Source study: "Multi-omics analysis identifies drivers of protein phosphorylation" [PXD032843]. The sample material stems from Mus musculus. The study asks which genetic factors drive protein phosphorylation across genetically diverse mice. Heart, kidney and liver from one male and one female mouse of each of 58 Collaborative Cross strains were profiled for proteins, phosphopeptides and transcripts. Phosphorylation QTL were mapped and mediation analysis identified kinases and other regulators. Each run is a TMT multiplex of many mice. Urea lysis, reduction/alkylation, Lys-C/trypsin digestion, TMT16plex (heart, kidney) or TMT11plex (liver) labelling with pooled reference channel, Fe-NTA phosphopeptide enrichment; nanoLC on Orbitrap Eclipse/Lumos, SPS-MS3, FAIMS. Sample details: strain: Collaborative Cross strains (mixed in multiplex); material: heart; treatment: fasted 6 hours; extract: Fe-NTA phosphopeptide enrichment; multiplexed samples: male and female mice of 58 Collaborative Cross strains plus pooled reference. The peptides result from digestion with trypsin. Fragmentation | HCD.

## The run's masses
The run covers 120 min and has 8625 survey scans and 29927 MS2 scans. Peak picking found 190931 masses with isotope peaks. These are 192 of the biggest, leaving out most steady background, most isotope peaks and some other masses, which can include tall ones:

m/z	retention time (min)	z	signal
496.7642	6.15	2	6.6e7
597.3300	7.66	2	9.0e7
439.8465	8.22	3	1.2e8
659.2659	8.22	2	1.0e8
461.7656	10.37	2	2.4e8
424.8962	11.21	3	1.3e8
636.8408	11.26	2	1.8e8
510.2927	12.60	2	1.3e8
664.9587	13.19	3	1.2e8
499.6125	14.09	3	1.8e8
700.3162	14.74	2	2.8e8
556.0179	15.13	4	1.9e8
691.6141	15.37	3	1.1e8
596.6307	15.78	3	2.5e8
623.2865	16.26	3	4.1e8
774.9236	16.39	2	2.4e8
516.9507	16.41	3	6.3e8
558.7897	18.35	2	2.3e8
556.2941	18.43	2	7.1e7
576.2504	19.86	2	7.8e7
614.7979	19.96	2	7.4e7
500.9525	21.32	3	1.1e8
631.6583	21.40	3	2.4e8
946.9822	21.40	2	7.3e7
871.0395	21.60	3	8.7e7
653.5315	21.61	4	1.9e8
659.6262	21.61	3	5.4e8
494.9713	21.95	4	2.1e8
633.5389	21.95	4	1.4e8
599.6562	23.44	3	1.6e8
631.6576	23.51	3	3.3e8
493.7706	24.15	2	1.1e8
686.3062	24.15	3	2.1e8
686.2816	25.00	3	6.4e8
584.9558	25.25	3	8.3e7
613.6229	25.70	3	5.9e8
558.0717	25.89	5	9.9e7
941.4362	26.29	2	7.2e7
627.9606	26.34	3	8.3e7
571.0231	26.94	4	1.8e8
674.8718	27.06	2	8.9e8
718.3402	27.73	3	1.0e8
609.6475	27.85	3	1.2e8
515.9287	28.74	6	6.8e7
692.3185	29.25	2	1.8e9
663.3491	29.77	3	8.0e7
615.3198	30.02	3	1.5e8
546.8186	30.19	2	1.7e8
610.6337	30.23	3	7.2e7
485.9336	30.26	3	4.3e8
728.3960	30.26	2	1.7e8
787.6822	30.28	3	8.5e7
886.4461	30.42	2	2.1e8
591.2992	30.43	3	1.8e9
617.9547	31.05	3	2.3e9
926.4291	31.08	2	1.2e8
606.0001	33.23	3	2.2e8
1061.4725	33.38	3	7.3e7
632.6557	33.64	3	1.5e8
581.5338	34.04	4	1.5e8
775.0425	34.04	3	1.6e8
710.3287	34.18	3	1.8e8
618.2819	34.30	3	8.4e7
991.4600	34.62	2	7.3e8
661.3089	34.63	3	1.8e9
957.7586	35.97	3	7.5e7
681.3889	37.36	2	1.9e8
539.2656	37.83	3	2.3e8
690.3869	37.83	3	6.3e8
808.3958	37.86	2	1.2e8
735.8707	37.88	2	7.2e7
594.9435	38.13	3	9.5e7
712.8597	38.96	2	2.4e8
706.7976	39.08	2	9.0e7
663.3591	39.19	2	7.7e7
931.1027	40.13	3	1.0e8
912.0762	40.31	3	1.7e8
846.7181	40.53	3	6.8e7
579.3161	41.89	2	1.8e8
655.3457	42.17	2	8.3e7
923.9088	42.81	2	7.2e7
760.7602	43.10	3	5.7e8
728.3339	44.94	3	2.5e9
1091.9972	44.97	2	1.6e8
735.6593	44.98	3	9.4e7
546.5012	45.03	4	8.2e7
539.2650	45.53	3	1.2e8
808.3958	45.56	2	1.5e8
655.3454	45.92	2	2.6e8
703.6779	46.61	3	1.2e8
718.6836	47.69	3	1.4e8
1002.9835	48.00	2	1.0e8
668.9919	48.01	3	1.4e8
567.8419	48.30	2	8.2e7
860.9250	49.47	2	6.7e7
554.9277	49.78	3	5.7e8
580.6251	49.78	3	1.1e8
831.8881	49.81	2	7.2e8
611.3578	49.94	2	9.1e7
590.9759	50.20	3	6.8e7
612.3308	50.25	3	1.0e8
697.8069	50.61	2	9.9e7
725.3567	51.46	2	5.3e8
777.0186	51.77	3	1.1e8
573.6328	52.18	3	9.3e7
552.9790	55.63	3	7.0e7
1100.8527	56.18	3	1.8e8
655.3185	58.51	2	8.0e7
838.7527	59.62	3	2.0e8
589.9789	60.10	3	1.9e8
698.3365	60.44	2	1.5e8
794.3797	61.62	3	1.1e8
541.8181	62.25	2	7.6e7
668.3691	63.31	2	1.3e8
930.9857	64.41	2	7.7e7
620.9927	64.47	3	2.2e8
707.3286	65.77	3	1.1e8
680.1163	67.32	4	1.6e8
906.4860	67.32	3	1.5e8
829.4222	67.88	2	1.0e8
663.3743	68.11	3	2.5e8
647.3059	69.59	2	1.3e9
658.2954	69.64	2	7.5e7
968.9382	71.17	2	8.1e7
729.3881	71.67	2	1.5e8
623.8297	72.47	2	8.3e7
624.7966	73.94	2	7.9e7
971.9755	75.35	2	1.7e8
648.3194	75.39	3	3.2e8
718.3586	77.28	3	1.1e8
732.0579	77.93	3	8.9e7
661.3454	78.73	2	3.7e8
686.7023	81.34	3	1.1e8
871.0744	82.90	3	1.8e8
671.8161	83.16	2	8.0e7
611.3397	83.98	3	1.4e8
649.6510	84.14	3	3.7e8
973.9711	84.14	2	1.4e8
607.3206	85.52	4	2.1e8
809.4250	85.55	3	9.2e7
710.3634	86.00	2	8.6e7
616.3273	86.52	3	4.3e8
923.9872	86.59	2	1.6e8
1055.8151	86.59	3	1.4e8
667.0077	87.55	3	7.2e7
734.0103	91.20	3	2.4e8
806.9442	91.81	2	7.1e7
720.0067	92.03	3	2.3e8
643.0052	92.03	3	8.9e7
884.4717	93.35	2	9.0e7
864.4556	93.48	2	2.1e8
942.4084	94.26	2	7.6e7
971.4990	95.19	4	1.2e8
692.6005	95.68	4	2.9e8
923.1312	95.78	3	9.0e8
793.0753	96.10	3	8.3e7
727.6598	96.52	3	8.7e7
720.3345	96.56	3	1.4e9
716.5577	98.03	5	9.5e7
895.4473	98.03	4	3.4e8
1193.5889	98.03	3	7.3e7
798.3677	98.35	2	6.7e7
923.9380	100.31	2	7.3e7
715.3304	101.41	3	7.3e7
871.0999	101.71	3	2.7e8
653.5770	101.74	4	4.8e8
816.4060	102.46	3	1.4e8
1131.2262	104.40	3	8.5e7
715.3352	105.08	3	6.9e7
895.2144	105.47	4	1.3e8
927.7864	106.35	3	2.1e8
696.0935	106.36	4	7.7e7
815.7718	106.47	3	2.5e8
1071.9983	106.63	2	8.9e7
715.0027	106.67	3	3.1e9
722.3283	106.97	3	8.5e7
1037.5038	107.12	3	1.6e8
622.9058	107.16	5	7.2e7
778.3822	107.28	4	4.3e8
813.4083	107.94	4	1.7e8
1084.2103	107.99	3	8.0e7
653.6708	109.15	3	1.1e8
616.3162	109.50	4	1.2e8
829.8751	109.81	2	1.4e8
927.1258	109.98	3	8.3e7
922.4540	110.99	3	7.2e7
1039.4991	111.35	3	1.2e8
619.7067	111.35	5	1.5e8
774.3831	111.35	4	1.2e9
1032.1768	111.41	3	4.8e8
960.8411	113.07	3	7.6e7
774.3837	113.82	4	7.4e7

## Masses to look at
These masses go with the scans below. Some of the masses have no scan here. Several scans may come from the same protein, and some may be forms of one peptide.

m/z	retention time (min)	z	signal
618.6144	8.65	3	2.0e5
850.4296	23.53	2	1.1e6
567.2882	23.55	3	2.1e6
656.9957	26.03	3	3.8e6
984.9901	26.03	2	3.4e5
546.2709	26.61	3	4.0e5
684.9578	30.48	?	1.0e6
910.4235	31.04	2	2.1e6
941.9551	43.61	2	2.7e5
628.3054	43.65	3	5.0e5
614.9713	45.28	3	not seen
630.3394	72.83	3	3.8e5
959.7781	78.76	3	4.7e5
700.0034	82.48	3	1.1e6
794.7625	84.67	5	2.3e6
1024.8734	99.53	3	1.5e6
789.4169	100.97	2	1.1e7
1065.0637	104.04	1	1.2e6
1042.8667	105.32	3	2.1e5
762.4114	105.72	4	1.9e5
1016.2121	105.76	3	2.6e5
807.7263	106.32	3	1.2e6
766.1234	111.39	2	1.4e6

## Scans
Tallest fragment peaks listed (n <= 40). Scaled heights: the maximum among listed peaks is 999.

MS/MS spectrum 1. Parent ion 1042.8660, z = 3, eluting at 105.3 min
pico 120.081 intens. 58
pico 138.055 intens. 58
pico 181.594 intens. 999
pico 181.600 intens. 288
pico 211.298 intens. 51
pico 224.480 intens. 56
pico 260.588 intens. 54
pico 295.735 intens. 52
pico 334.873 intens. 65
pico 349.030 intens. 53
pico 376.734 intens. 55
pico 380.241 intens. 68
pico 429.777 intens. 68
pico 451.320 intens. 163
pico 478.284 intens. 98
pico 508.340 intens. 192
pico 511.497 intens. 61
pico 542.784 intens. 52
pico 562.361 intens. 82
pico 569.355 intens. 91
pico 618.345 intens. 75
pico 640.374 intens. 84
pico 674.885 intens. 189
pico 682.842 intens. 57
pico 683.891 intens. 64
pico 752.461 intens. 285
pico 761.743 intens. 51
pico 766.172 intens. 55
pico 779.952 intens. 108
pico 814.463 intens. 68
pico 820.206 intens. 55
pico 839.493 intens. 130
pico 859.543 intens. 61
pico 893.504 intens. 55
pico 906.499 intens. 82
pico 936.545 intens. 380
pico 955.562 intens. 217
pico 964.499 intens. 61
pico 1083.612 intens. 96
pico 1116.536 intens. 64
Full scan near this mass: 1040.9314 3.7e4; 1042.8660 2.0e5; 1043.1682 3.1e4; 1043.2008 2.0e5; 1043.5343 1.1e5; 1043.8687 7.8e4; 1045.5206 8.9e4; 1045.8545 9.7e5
Proposed peptides: {"(+304.21)-TRPGAVS(+79.97)PLNSPLS(+79.97)TTFPSPFGK(+304.21)": "45%", "(+304.21)-TRPGAVS(+79.97)PLNSPLST(+79.97)TFPSPFGK(+304.21)": "15%", "(+304.21)-TRPGAVS(+79.97)PLNSPLSTT(+79.97)FPSPFGK(+304.21)": "15%", "(+304.21)-TRPGAVS(+79.97)PLNS(+79.97)PLSTTFPSPFGK(+304.21)": "10%"}
Ions assigned (top candidate):
451.32 → y1
508.34 → y2
752.46 → y4
376.73 → y4^2
839.49 → y5
936.55 → y6
1083.61 → y7
562.36 → b2
955.56 → b7-98
478.28 → b7-98^2
640.37 → b10-98^2
683.89 → b11-98^2
120.08 → Imm-F

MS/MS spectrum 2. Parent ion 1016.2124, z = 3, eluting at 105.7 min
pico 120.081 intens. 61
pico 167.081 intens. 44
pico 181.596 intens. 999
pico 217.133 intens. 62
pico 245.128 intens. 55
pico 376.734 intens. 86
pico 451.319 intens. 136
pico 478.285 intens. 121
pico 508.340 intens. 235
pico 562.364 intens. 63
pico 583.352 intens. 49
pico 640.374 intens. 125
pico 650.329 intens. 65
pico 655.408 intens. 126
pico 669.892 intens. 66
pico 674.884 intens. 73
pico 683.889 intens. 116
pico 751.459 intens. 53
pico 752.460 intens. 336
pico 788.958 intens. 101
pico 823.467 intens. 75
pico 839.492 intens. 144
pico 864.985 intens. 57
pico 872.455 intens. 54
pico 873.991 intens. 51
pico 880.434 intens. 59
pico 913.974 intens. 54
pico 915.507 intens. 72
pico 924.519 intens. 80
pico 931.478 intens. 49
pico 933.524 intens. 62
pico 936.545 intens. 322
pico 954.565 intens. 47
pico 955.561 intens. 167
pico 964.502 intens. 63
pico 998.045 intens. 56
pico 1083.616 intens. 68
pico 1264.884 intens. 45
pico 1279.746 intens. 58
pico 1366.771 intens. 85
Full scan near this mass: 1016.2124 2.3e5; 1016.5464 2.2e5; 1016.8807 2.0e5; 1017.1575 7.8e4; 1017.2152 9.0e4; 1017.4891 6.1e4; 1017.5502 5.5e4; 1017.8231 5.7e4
Proposed peptides: {"(+304.21)-TRPGAVS(+79.97)PLNSPLSTTFPSPFGK(+304.21)": "99%"}
Ions assigned:
451.32 → y1
508.34 → y2
655.41 → y3
752.46 → y4
376.73 → y4^2
839.49 → y5
936.55 → y6
1083.62 → y7
562.36 → b2
955.56 → b7-98
478.29 → b7-98^2
583.35 → b9-98^2
1279.75 → b10-98
640.37 → b10-98^2
1366.77 → b11-98
683.89 → b11-98^2
788.96 → b13-98^2
872.46 → b14-18^2
933.52 → b16-98^2
217.13 → internal FP-28
245.13 → internal FP
120.08 → Imm-F

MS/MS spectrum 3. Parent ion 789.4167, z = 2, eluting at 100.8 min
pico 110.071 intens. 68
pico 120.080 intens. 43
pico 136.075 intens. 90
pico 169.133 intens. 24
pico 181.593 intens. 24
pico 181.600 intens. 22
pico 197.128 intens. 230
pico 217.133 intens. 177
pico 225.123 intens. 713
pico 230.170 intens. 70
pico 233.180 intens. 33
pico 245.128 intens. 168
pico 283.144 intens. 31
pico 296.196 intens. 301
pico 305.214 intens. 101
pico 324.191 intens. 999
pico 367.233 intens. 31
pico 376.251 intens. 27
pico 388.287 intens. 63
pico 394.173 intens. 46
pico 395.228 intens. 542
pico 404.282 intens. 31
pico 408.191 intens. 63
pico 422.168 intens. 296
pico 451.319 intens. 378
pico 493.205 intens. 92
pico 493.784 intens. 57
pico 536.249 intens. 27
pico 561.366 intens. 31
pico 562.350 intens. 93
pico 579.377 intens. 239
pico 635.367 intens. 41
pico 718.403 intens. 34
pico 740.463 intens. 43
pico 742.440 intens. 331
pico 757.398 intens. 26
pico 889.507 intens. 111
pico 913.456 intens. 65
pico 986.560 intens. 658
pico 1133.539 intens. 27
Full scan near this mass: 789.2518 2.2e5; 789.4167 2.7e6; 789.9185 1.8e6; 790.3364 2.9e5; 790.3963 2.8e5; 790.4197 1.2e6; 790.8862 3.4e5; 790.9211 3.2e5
Proposed peptides: {"(+42.01)-S(+79.97)LVAVPFYQK(+304.21)": "99%"}
Ions assigned:
451.32 → y1
579.38 → y2
742.44 → y3
889.51 → y4
986.56 → y5
493.78 → y5^2
422.17 → b3
493.21 → b4
561.37 → y2-18
562.35 → y2-17
225.12 → b2-98
324.19 → b3-98
395.23 → b4-98
394.17 → a3
169.13 → internal VP-28
197.13 → internal VP
217.13 → internal PF-28
245.13 → internal PF
367.23 → internal VAVP
408.19 → internal PFY
536.25 → internal PFYQ
120.08 → Imm-F
136.08 → Imm-Y
305.21 → cleaved tag

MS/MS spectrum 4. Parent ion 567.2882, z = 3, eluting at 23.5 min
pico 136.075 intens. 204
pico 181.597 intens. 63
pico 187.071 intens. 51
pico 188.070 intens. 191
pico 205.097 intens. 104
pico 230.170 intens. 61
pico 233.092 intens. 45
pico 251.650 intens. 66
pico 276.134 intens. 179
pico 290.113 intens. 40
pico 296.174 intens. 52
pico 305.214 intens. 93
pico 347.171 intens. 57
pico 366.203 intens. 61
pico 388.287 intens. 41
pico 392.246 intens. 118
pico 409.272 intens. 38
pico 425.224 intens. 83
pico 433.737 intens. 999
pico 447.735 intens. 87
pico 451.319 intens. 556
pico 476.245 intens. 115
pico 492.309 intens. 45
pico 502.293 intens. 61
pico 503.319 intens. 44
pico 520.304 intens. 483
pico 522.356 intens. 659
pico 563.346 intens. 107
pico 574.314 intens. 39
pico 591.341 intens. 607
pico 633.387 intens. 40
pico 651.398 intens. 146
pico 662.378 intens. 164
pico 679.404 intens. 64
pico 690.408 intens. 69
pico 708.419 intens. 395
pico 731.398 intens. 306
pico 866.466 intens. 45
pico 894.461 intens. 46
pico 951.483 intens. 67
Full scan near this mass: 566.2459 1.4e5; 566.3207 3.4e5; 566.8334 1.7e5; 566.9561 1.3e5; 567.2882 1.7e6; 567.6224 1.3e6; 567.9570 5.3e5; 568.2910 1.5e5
Proposed peptides: {"(+304.21)-SQAAS(+79.97)YGEAK(+304.21)": "99%"}
Ions assigned:
451.32 → y1
522.36 → y2
651.40 → y3
708.42 → y4
392.25 → b1
520.30 → b2
591.34 → b3
662.38 → b4
633.39 → y3-18
690.41 → y4-18
502.29 → b2-18
574.31 → b3-17
731.40 → b5-98
894.46 → b6-98
951.48 → b7-98
492.31 → a2
563.35 → a3
187.07 → internal GE
136.08 → Imm-Y
305.21 → cleaved tag

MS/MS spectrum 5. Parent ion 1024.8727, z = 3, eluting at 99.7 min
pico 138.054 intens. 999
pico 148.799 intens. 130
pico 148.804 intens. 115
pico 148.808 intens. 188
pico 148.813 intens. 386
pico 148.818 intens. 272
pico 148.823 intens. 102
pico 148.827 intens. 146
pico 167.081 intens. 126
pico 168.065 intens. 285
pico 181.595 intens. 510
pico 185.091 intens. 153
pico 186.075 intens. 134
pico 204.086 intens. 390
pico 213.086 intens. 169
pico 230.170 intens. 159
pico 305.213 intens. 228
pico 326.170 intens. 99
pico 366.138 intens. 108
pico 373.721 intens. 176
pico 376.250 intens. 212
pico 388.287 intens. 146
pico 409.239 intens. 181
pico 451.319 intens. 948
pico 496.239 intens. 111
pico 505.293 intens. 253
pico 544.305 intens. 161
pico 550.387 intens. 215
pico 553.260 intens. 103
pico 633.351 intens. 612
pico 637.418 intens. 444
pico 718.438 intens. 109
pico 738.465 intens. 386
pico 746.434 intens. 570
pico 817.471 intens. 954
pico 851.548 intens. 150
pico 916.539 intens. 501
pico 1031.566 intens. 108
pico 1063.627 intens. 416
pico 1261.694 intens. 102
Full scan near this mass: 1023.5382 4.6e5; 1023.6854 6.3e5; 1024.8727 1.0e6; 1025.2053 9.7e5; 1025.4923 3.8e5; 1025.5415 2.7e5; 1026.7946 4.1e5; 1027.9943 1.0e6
Proposed peptides: {"(+304.21)-AEQLAVNGASLGPSIS(+79.97)EPDLTSVK(+304.21) via the M+1 peak": "45%", "(+304.21)-AEQLAVNGAS(+79.97)LGPSISEPDLTSVK(+304.21) via the M+1 peak": "20%", "(+304.21)-AEQLAVN(+0.98)GASLGPS(+79.97)ISEPDLTSVK(+304.21)": "20%", "(+304.21)-AEQLAVNGASLGPS(+79.97)ISEPDLTSVK(+304.21) via the M+1 peak": "10%"}
Ions assigned (top candidate):
451.32 → y1
550.39 → y2
637.42 → y3
738.47 → y4
851.55 → y5
1063.63 → y7
376.25 → b1
505.29 → b2
633.35 → b3
746.43 → b4
817.47 → b5
916.54 → b6
1261.69 → y9-98
718.44 → a4
167.08 → internal PS-18
185.09 → internal PS
213.09 → internal PD
326.17 → internal PDL
305.21 → cleaved tag

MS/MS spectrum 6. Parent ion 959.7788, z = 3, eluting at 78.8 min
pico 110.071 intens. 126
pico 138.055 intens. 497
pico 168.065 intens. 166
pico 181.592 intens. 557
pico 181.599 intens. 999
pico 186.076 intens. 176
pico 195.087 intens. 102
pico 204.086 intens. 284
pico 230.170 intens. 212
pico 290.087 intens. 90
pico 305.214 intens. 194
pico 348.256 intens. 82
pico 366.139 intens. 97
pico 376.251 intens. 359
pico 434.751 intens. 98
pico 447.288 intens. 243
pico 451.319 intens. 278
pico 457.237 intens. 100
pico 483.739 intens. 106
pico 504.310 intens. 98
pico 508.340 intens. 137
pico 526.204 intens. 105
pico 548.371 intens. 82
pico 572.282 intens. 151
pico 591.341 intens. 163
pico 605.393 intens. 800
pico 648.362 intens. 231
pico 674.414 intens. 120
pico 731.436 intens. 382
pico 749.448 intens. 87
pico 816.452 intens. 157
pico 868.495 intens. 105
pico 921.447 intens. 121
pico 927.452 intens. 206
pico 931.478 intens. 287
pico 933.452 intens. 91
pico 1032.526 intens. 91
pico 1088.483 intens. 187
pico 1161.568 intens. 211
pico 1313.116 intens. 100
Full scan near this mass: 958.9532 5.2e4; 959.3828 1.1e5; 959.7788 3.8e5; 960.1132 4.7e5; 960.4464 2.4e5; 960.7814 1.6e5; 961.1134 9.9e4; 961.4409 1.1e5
Proposed peptides: {"(+304.21)-AAGSGPADTEMEEVFDHGS(+79.97)PGK(+304.21)": "99%"}
Ions assigned:
451.32 → y1
508.34 → y2
605.39 → y3
483.74 → y6^2
376.25 → b1
447.29 → b2
504.31 → b3
591.34 → b4
648.36 → b5
816.45 → b7
931.48 → b8
1032.53 → b9
1161.57 → b10
674.41 → y4-98
731.44 → y5-98
868.50 → y6-98
434.75 → y6-98^2
348.26 → a1
195.09 → internal HG
110.07 → Imm-H
305.21 → cleaved tag

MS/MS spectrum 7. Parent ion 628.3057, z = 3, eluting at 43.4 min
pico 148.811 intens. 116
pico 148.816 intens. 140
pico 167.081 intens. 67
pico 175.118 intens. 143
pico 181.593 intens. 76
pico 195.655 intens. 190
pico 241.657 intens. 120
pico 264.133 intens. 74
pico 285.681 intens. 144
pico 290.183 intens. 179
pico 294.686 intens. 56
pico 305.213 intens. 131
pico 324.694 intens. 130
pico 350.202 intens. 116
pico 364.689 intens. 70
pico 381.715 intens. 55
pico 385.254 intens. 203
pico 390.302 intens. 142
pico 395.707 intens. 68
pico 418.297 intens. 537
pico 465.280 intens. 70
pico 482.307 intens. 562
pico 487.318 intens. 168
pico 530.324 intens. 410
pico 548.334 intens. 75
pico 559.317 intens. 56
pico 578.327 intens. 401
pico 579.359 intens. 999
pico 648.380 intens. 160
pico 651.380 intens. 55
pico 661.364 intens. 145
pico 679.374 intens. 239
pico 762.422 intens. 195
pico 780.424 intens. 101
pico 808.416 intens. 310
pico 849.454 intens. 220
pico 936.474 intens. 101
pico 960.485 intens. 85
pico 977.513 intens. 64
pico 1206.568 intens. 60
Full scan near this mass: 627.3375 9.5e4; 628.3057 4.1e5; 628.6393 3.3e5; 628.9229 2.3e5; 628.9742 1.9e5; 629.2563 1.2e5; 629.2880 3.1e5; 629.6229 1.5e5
Proposed peptides: {"(+304.21)-IC(+57.02)TEQSNS(+79.97)PPPIR": "99%"}
Ions assigned:
175.12 → y1
385.25 → y3
482.31 → y4
241.66 → y4^2
579.36 → y5
290.18 → y5^2
418.30 → b1
578.33 → b2
679.37 → b3
808.42 → b4
936.47 → b5
465.28 → y4-17
648.38 → y6-98
324.69 → y6-98^2
762.42 → y7-98
381.72 → y7-98^2
849.45 → y8-98
977.51 → y9-98
661.36 → b3-18
1206.57 → b8-98
390.30 → a1
651.38 → a3
780.42 → a4
305.21 → cleaved tag

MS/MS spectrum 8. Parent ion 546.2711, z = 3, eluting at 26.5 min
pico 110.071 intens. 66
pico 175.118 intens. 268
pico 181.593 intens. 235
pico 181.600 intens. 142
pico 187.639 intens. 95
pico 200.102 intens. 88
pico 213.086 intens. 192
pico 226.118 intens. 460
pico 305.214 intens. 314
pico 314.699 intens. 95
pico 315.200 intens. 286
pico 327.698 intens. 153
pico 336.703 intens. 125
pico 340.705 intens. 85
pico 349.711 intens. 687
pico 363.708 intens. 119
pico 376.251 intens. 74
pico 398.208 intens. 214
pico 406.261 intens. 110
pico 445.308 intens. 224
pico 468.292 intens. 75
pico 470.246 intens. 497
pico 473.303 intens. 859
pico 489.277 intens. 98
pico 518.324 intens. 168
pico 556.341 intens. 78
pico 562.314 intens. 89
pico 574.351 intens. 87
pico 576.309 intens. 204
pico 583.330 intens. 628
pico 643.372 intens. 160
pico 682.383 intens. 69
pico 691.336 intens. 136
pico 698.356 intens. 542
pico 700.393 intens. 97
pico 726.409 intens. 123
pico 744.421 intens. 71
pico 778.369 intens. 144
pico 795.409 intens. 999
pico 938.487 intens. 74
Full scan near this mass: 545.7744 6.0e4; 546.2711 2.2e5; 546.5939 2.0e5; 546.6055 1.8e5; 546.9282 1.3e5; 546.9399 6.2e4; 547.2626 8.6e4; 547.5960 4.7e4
Proposed peptides: {"(+304.21)-PATS(+79.97)TPDLASHR": "55%", "(+304.21)-PATST(+79.97)PDLASHR": "45%"}
Ions assigned (top candidate):
175.12 → y1
470.25 → y4
583.33 → y5
698.36 → y6
795.41 → y7
398.21 → y7^2
473.30 → b2
574.35 → b3
556.34 → b3-18
643.37 → b4-98
744.42 → b5-98
445.31 → a2
213.09 → internal PD
110.07 → Imm-H
305.21 → cleaved tag

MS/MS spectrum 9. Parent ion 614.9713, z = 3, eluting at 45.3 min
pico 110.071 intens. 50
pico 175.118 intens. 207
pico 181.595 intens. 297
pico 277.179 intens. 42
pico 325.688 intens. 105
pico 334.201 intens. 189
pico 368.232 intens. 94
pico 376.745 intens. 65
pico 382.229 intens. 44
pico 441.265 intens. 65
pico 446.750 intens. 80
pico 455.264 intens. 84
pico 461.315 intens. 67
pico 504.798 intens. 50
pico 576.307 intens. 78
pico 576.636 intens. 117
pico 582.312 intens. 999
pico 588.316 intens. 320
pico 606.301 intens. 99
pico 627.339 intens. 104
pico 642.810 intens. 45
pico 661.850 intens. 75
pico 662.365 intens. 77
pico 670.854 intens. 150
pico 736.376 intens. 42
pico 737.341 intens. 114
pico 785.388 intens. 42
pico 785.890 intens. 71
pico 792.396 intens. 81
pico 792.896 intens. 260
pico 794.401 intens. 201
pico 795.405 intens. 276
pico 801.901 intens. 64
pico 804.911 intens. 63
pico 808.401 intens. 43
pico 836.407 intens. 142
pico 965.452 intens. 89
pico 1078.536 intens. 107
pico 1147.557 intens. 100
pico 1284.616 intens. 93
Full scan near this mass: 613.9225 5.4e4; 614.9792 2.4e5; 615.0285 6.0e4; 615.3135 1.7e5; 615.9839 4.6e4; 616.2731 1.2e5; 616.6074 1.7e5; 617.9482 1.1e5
Proposed peptides: {"(+304.21)-RHS(+79.97)LEVMNSMVR": "99%"}
Ions assigned:
175.12 → y1
606.30 → y5
737.34 → y6
836.41 → y7
965.45 → y8
1078.54 → y9
461.32 → b1
1147.56 → y10-98
1284.62 → y11-98
642.81 → y11-98^2
334.20 → b3-98^2
455.26 → b5-98^2
504.80 → b6-98^2
627.34 → b8-98^2
670.85 → b9-98^2
736.38 → b10-98^2
582.31 → precursor-98^3
110.07 → Imm-H

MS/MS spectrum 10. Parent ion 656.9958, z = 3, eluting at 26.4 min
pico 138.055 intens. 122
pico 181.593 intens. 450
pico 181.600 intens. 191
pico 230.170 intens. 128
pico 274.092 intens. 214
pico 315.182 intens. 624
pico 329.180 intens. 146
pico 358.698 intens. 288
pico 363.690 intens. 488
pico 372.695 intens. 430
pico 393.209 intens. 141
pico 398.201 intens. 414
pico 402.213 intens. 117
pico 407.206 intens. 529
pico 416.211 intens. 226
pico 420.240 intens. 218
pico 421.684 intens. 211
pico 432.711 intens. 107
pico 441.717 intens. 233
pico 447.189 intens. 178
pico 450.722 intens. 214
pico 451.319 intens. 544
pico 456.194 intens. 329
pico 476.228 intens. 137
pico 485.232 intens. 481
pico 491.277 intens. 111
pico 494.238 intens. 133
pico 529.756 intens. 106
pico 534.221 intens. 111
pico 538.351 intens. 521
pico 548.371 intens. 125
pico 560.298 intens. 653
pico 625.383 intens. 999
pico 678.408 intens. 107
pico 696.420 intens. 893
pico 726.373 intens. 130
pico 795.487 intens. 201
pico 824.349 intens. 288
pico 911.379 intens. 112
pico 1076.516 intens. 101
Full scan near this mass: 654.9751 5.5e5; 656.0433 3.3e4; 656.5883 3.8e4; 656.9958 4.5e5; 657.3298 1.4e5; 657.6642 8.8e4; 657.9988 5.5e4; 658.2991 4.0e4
Proposed peptides: {"(+304.21)-DAS(+79.97)PSSSSAVASSK(+304.21)": "99%"}
Ions assigned:
451.32 → y1
538.35 → y2
625.38 → y3
696.42 → y4
795.49 → y5
420.24 → b1
491.28 → b2
678.41 → y4-18
560.30 → b3-98
824.35 → b5-18
911.38 → b6-18
1076.52 → b9-98
329.18 → internal SAVA

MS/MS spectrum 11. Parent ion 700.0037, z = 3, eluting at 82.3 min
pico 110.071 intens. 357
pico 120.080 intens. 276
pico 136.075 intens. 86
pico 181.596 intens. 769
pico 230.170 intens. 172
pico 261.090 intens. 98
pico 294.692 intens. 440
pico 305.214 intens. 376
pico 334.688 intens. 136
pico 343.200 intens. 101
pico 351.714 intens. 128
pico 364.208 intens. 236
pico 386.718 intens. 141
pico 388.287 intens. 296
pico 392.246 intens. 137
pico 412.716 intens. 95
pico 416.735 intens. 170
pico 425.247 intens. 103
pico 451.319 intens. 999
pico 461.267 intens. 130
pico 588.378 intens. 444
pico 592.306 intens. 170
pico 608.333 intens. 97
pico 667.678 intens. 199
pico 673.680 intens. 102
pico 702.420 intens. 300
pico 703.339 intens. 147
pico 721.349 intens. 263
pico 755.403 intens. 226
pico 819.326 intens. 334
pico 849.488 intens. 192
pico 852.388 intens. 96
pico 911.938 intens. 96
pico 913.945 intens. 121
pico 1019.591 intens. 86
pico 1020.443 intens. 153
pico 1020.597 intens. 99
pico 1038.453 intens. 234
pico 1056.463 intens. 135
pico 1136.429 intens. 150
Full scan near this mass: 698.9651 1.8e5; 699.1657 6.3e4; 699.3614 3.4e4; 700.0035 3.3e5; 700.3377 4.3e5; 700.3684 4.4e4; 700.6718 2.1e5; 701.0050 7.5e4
Proposed peptides: {"(+304.21)-SS(+79.97)MEMEGIFNHK(+304.21)": "95%"}
Ions assigned:
451.32 → y1
588.38 → y2
294.69 → y2^2
702.42 → y3
351.71 → y3^2
849.49 → y4
425.25 → y4^2
1019.59 → y6
392.25 → b1
819.33 → b4
1136.43 → b7
343.20 → y3-17^2
416.74 → y4-17^2
461.27 → b2-98
592.31 → b3-98
721.35 → b4-98
852.39 → b5-98
1038.45 → b7-98
261.09 → internal ME
110.07 → Imm-H
120.08 → Imm-F
305.21 → cleaved tag
1020.60 → y6 iso1

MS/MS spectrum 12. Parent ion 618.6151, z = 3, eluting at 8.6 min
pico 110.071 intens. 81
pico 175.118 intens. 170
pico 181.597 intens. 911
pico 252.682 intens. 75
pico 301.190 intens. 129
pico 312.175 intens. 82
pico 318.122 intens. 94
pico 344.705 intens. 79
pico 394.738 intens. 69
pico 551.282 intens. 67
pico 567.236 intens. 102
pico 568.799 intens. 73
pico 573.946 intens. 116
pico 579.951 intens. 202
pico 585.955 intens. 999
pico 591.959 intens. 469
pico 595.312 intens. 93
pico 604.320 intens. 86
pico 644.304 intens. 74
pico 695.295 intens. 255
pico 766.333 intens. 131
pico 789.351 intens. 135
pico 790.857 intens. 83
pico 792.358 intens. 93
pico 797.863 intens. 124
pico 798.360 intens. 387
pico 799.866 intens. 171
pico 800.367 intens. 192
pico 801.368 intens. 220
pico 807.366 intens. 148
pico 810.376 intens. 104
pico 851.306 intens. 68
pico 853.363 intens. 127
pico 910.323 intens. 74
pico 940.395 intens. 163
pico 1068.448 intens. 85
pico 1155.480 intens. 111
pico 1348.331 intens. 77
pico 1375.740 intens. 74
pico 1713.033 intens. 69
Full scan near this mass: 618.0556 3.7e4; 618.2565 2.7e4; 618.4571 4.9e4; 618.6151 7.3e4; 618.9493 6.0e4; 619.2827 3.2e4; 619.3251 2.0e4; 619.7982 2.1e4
Proposed peptides: {"(+304.21)-RAS(+79.97)SQSSAGAMTC(+57.02)R": "98%"}
Ions assigned:
175.12 → y1
567.24 → y4
695.30 → y6
766.33 → y7
853.36 → y8
940.40 → y9
1068.45 → y10
1155.48 → y11
644.30 → b10^2
318.12 → y2-17
301.19 → b3-98^2
344.71 → b4-98^2
595.31 → b10-98^2
585.96 → precursor-98^3

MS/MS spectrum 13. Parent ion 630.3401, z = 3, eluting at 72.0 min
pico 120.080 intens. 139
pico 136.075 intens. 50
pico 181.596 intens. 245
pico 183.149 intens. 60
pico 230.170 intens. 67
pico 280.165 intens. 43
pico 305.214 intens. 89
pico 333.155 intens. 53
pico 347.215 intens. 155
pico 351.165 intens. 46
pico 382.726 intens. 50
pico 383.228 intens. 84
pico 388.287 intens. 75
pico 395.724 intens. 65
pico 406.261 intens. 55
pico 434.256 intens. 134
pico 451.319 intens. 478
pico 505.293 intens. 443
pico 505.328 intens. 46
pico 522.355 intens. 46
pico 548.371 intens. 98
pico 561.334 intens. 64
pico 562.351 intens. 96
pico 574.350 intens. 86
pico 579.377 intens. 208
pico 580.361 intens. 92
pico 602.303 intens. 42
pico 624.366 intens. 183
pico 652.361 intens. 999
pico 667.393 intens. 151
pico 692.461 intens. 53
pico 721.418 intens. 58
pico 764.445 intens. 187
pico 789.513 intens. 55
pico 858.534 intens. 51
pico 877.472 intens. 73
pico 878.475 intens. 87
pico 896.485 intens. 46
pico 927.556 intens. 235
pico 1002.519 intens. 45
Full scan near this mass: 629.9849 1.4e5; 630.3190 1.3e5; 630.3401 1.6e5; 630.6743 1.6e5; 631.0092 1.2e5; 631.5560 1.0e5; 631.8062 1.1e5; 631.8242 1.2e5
Proposed peptides: {"(+304.21)-EAFPPSS(+79.97)PLQK(+304.21)": "85%", "(+304.21)-EAFPPS(+79.97)SPLQK(+304.21)": "10%"}
Ions assigned (top candidate):
451.32 → y1
579.38 → y2
692.46 → y3
789.51 → y4
434.26 → b1
505.29 → b2
652.36 → b3
562.35 → y2-17
858.53 → y5-98
1002.52 → b7-98
406.26 → a1
624.37 → a3
120.08 → Imm-F
305.21 → cleaved tag

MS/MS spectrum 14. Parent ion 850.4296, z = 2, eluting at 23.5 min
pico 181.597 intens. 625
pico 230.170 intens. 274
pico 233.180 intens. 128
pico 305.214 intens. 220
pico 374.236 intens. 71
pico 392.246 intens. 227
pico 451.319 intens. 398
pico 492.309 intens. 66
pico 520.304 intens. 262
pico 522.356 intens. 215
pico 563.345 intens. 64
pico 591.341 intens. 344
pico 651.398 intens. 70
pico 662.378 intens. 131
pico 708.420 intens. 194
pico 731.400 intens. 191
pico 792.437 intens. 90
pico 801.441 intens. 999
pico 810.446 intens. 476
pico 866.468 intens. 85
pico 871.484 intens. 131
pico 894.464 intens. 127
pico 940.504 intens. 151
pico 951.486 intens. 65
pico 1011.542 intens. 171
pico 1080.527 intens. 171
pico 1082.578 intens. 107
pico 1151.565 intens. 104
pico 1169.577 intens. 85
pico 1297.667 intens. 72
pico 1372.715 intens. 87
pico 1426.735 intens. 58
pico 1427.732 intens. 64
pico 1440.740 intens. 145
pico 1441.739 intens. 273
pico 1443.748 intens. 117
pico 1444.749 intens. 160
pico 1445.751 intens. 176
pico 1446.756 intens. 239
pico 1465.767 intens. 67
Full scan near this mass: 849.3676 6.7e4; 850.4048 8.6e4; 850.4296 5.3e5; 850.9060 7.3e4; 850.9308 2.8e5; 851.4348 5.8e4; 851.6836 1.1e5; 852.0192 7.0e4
The same neutral mass as scan 4, in a different charge state and at about the same time. Recurring here: that scan's b1, b2, b3, b4, y1, y2, y3 and y4.
Proposed peptides: {"(+304.21)-SQAAS(+79.97)YGEAK(+304.21)": "99%"}
Ions assigned:
451.32 → y1
522.36 → y2
651.40 → y3
708.42 → y4
871.48 → y5
392.25 → b1
520.30 → b2
591.34 → b3
662.38 → b4
940.50 → y6-98
1011.54 → y7-98
1082.58 → y8-98
731.40 → b5-98
894.46 → b6-98
951.49 → b7-98
1080.53 → b8-98
1151.57 → b9-98
492.31 → a2
563.35 → a3
801.44 → precursor-98^2
305.21 → cleaved tag

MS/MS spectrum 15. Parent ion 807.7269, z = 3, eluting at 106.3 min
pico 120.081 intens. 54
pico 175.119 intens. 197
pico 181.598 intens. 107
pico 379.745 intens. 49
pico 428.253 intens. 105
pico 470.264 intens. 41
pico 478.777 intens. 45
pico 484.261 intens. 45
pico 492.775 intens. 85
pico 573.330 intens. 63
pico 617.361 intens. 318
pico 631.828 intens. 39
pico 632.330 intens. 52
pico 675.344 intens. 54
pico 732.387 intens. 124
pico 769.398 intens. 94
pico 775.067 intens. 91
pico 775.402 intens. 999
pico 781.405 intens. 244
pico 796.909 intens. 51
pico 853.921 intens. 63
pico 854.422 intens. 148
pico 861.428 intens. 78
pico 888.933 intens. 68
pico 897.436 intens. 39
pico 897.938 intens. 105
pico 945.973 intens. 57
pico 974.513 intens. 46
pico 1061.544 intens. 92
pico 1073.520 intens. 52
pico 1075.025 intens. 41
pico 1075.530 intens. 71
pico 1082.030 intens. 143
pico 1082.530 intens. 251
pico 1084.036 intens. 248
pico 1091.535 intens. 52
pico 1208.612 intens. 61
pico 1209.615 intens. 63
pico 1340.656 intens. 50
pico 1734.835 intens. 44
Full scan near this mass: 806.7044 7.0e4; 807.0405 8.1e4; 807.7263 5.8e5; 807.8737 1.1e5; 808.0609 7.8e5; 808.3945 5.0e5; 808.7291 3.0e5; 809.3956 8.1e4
Proposed peptides: {"(+304.21)-ERPVS(+79.97)EMFSLEDSIIER": "99%"}
Ions assigned:
175.12 → y1
617.36 → y5
732.39 → y6
861.43 → y7
974.51 → y8
1061.54 → y9
1208.61 → y10
573.33 → b2-17
428.25 → b5-98^2
492.78 → b6-98^2
631.83 → b8-98^2
675.34 → b9-98^2
853.92 → b12-98^2
897.44 → b13-98^2
775.07 → precursor-98^3
120.08 → Imm-F
632.33 → b8-98^2 iso1
1209.62 → y10 iso1

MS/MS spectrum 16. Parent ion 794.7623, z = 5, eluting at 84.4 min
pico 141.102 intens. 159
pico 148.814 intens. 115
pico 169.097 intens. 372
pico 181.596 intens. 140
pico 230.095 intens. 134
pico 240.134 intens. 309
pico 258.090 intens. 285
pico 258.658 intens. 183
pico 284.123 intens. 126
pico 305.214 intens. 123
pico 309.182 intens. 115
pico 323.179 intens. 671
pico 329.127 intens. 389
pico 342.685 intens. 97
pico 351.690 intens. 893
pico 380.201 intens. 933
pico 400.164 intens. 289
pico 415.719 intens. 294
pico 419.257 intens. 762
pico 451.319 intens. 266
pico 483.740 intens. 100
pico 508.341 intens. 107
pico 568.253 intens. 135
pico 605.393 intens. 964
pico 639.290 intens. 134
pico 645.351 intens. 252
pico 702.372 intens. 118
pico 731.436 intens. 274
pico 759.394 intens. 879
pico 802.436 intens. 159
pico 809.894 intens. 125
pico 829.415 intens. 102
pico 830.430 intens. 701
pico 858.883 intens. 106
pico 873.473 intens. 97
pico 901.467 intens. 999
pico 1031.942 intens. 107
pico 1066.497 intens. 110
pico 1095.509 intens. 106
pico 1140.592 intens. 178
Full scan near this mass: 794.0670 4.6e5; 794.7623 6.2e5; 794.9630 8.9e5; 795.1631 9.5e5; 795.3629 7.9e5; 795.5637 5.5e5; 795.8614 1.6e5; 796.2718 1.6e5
Against scan 6, the neutral mass is about 1092.46 Da heavier. Recurring here: that scan's y1, y2, y3 and y6^2.
Proposed peptides: {"(+304.21)-GGPEGGAAPAAPC(+57.02)AAGSGPADTEMEEVFDHGS(+79.97)PGK(+304.21)": "90%"}
Ions assigned:
451.32 → y1
508.34 → y2
605.39 → y3
829.42 → y5
483.74 → y6^2
858.88 → y12^2
419.26 → b2
645.35 → b4
702.37 → b5
759.39 → b6
830.43 → b7
901.47 → b8
1140.59 → b11
731.44 → y5-98
809.89 → y12-98^2
1066.50 → y17-98^2
802.44 → a7
873.47 → a8
141.10 → internal AP-28
169.10 → internal AP
230.10 → internal PC(+57.02)-28
240.13 → internal AAP
258.09 → internal PC(+57.02)
284.12 → internal GPE
329.13 → internal APC(+57.02)
400.16 → internal FDH
568.25 → internal PAAPC(+57.02)A
305.21 → cleaved tag

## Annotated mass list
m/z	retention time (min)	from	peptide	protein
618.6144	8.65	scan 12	(+304.21)-RAS(+79.97)SQSSAGAMTC(+57.02)R	Myom2
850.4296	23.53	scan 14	(+304.21)-SQAAS(+79.97)YGEAK(+304.21)	Myom2
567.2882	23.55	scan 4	(+304.21)-SQAAS(+79.97)YGEAK(+304.21)	Myom2
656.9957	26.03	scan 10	(+304.21)-DAS(+79.97)PSSSSAVASSK(+304.21)	Pphln1
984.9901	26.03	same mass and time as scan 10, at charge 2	(+304.21)-DAS(+79.97)PSSSSAVASSK(+304.21)	Pphln1
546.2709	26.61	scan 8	(+304.21)-PATS(+79.97)TPDLASHR (site uncertain)	Ptpn14
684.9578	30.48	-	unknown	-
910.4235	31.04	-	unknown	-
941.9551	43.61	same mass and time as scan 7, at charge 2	(+304.21)-IC(+57.02)TEQSNS(+79.97)PPPIR	Ptpn14
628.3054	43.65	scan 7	(+304.21)-IC(+57.02)TEQSNS(+79.97)PPPIR	Ptpn14
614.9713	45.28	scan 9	(+304.21)-RHS(+79.97)LEVMNSMVR	Ptpn14
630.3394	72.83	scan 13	(+304.21)-EAFPPSS(+79.97)PLQK(+304.21) (site uncertain)	Trio
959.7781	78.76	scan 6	(+304.21)-AAGSGPADTEMEEVFDHGS(+79.97)PGK(+304.21)	Smarca5
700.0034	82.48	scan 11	(+304.21)-SS(+79.97)MEMEGIFNHK(+304.21)	Trio
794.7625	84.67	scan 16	(+304.21)-GGPEGGAAPAAPC(+57.02)AAGSGPADTEMEEVFDHGS(+79.97)PGK(+304.21)	Smarca5
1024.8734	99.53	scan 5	(+304.21)-AEQLAVNGASLGPSIS(+79.97)EPDLTSVK(+304.21) via the M+1 peak (modification uncertain)	Ptpn14
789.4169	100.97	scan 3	(+42.01)-S(+79.97)LVAVPFYQK(+304.21)	Myom2
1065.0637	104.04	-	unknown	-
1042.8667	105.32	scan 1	(+304.21)-TRPGAVS(+79.97)PLNSPLS(+79.97)TTFPSPFGK(+304.21) (site uncertain)	Trio
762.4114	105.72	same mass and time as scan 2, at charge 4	(+304.21)-TRPGAVS(+79.97)PLNSPLSTTFPSPFGK(+304.21)	Trio
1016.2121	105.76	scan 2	(+304.21)-TRPGAVS(+79.97)PLNSPLSTTFPSPFGK(+304.21)	Trio
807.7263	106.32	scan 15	(+304.21)-ERPVS(+79.97)EMFSLEDSIIER	Ptpn14
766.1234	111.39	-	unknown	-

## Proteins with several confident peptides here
- Scans 1, 2, 11 and 13: 3 peptides of Triple functional domain protein (Trio, Q0KL02). These scans cover residues 1723-1734 and 2452-2485 of its 3102 residues.
- Scans 3, 4, 12 and 14: 3 peptides of Myomesin 2 (Myom2, Q14BI5). These scans cover residues 2-11, 56-69 and 91-100 of its 1463 residues.
- Scans 5, 7, 8, 9 and 15: 5 peptides of Tyrosine-protein phosphatase non-receptor type 14 (Ptpn14, Q62130). These scans cover residues 307-319, 575-586, 644-655, 796-819 and 829-845 of its 1189 residues.
- Scans 6 and 16: 2 peptides of SWI/SNF-related matrix-associated actin-dependent regulator of chromatin subfamily A member 5 (Smarca5, Q91ZW3). These scans cover residues 34-68 of its 1051 residues.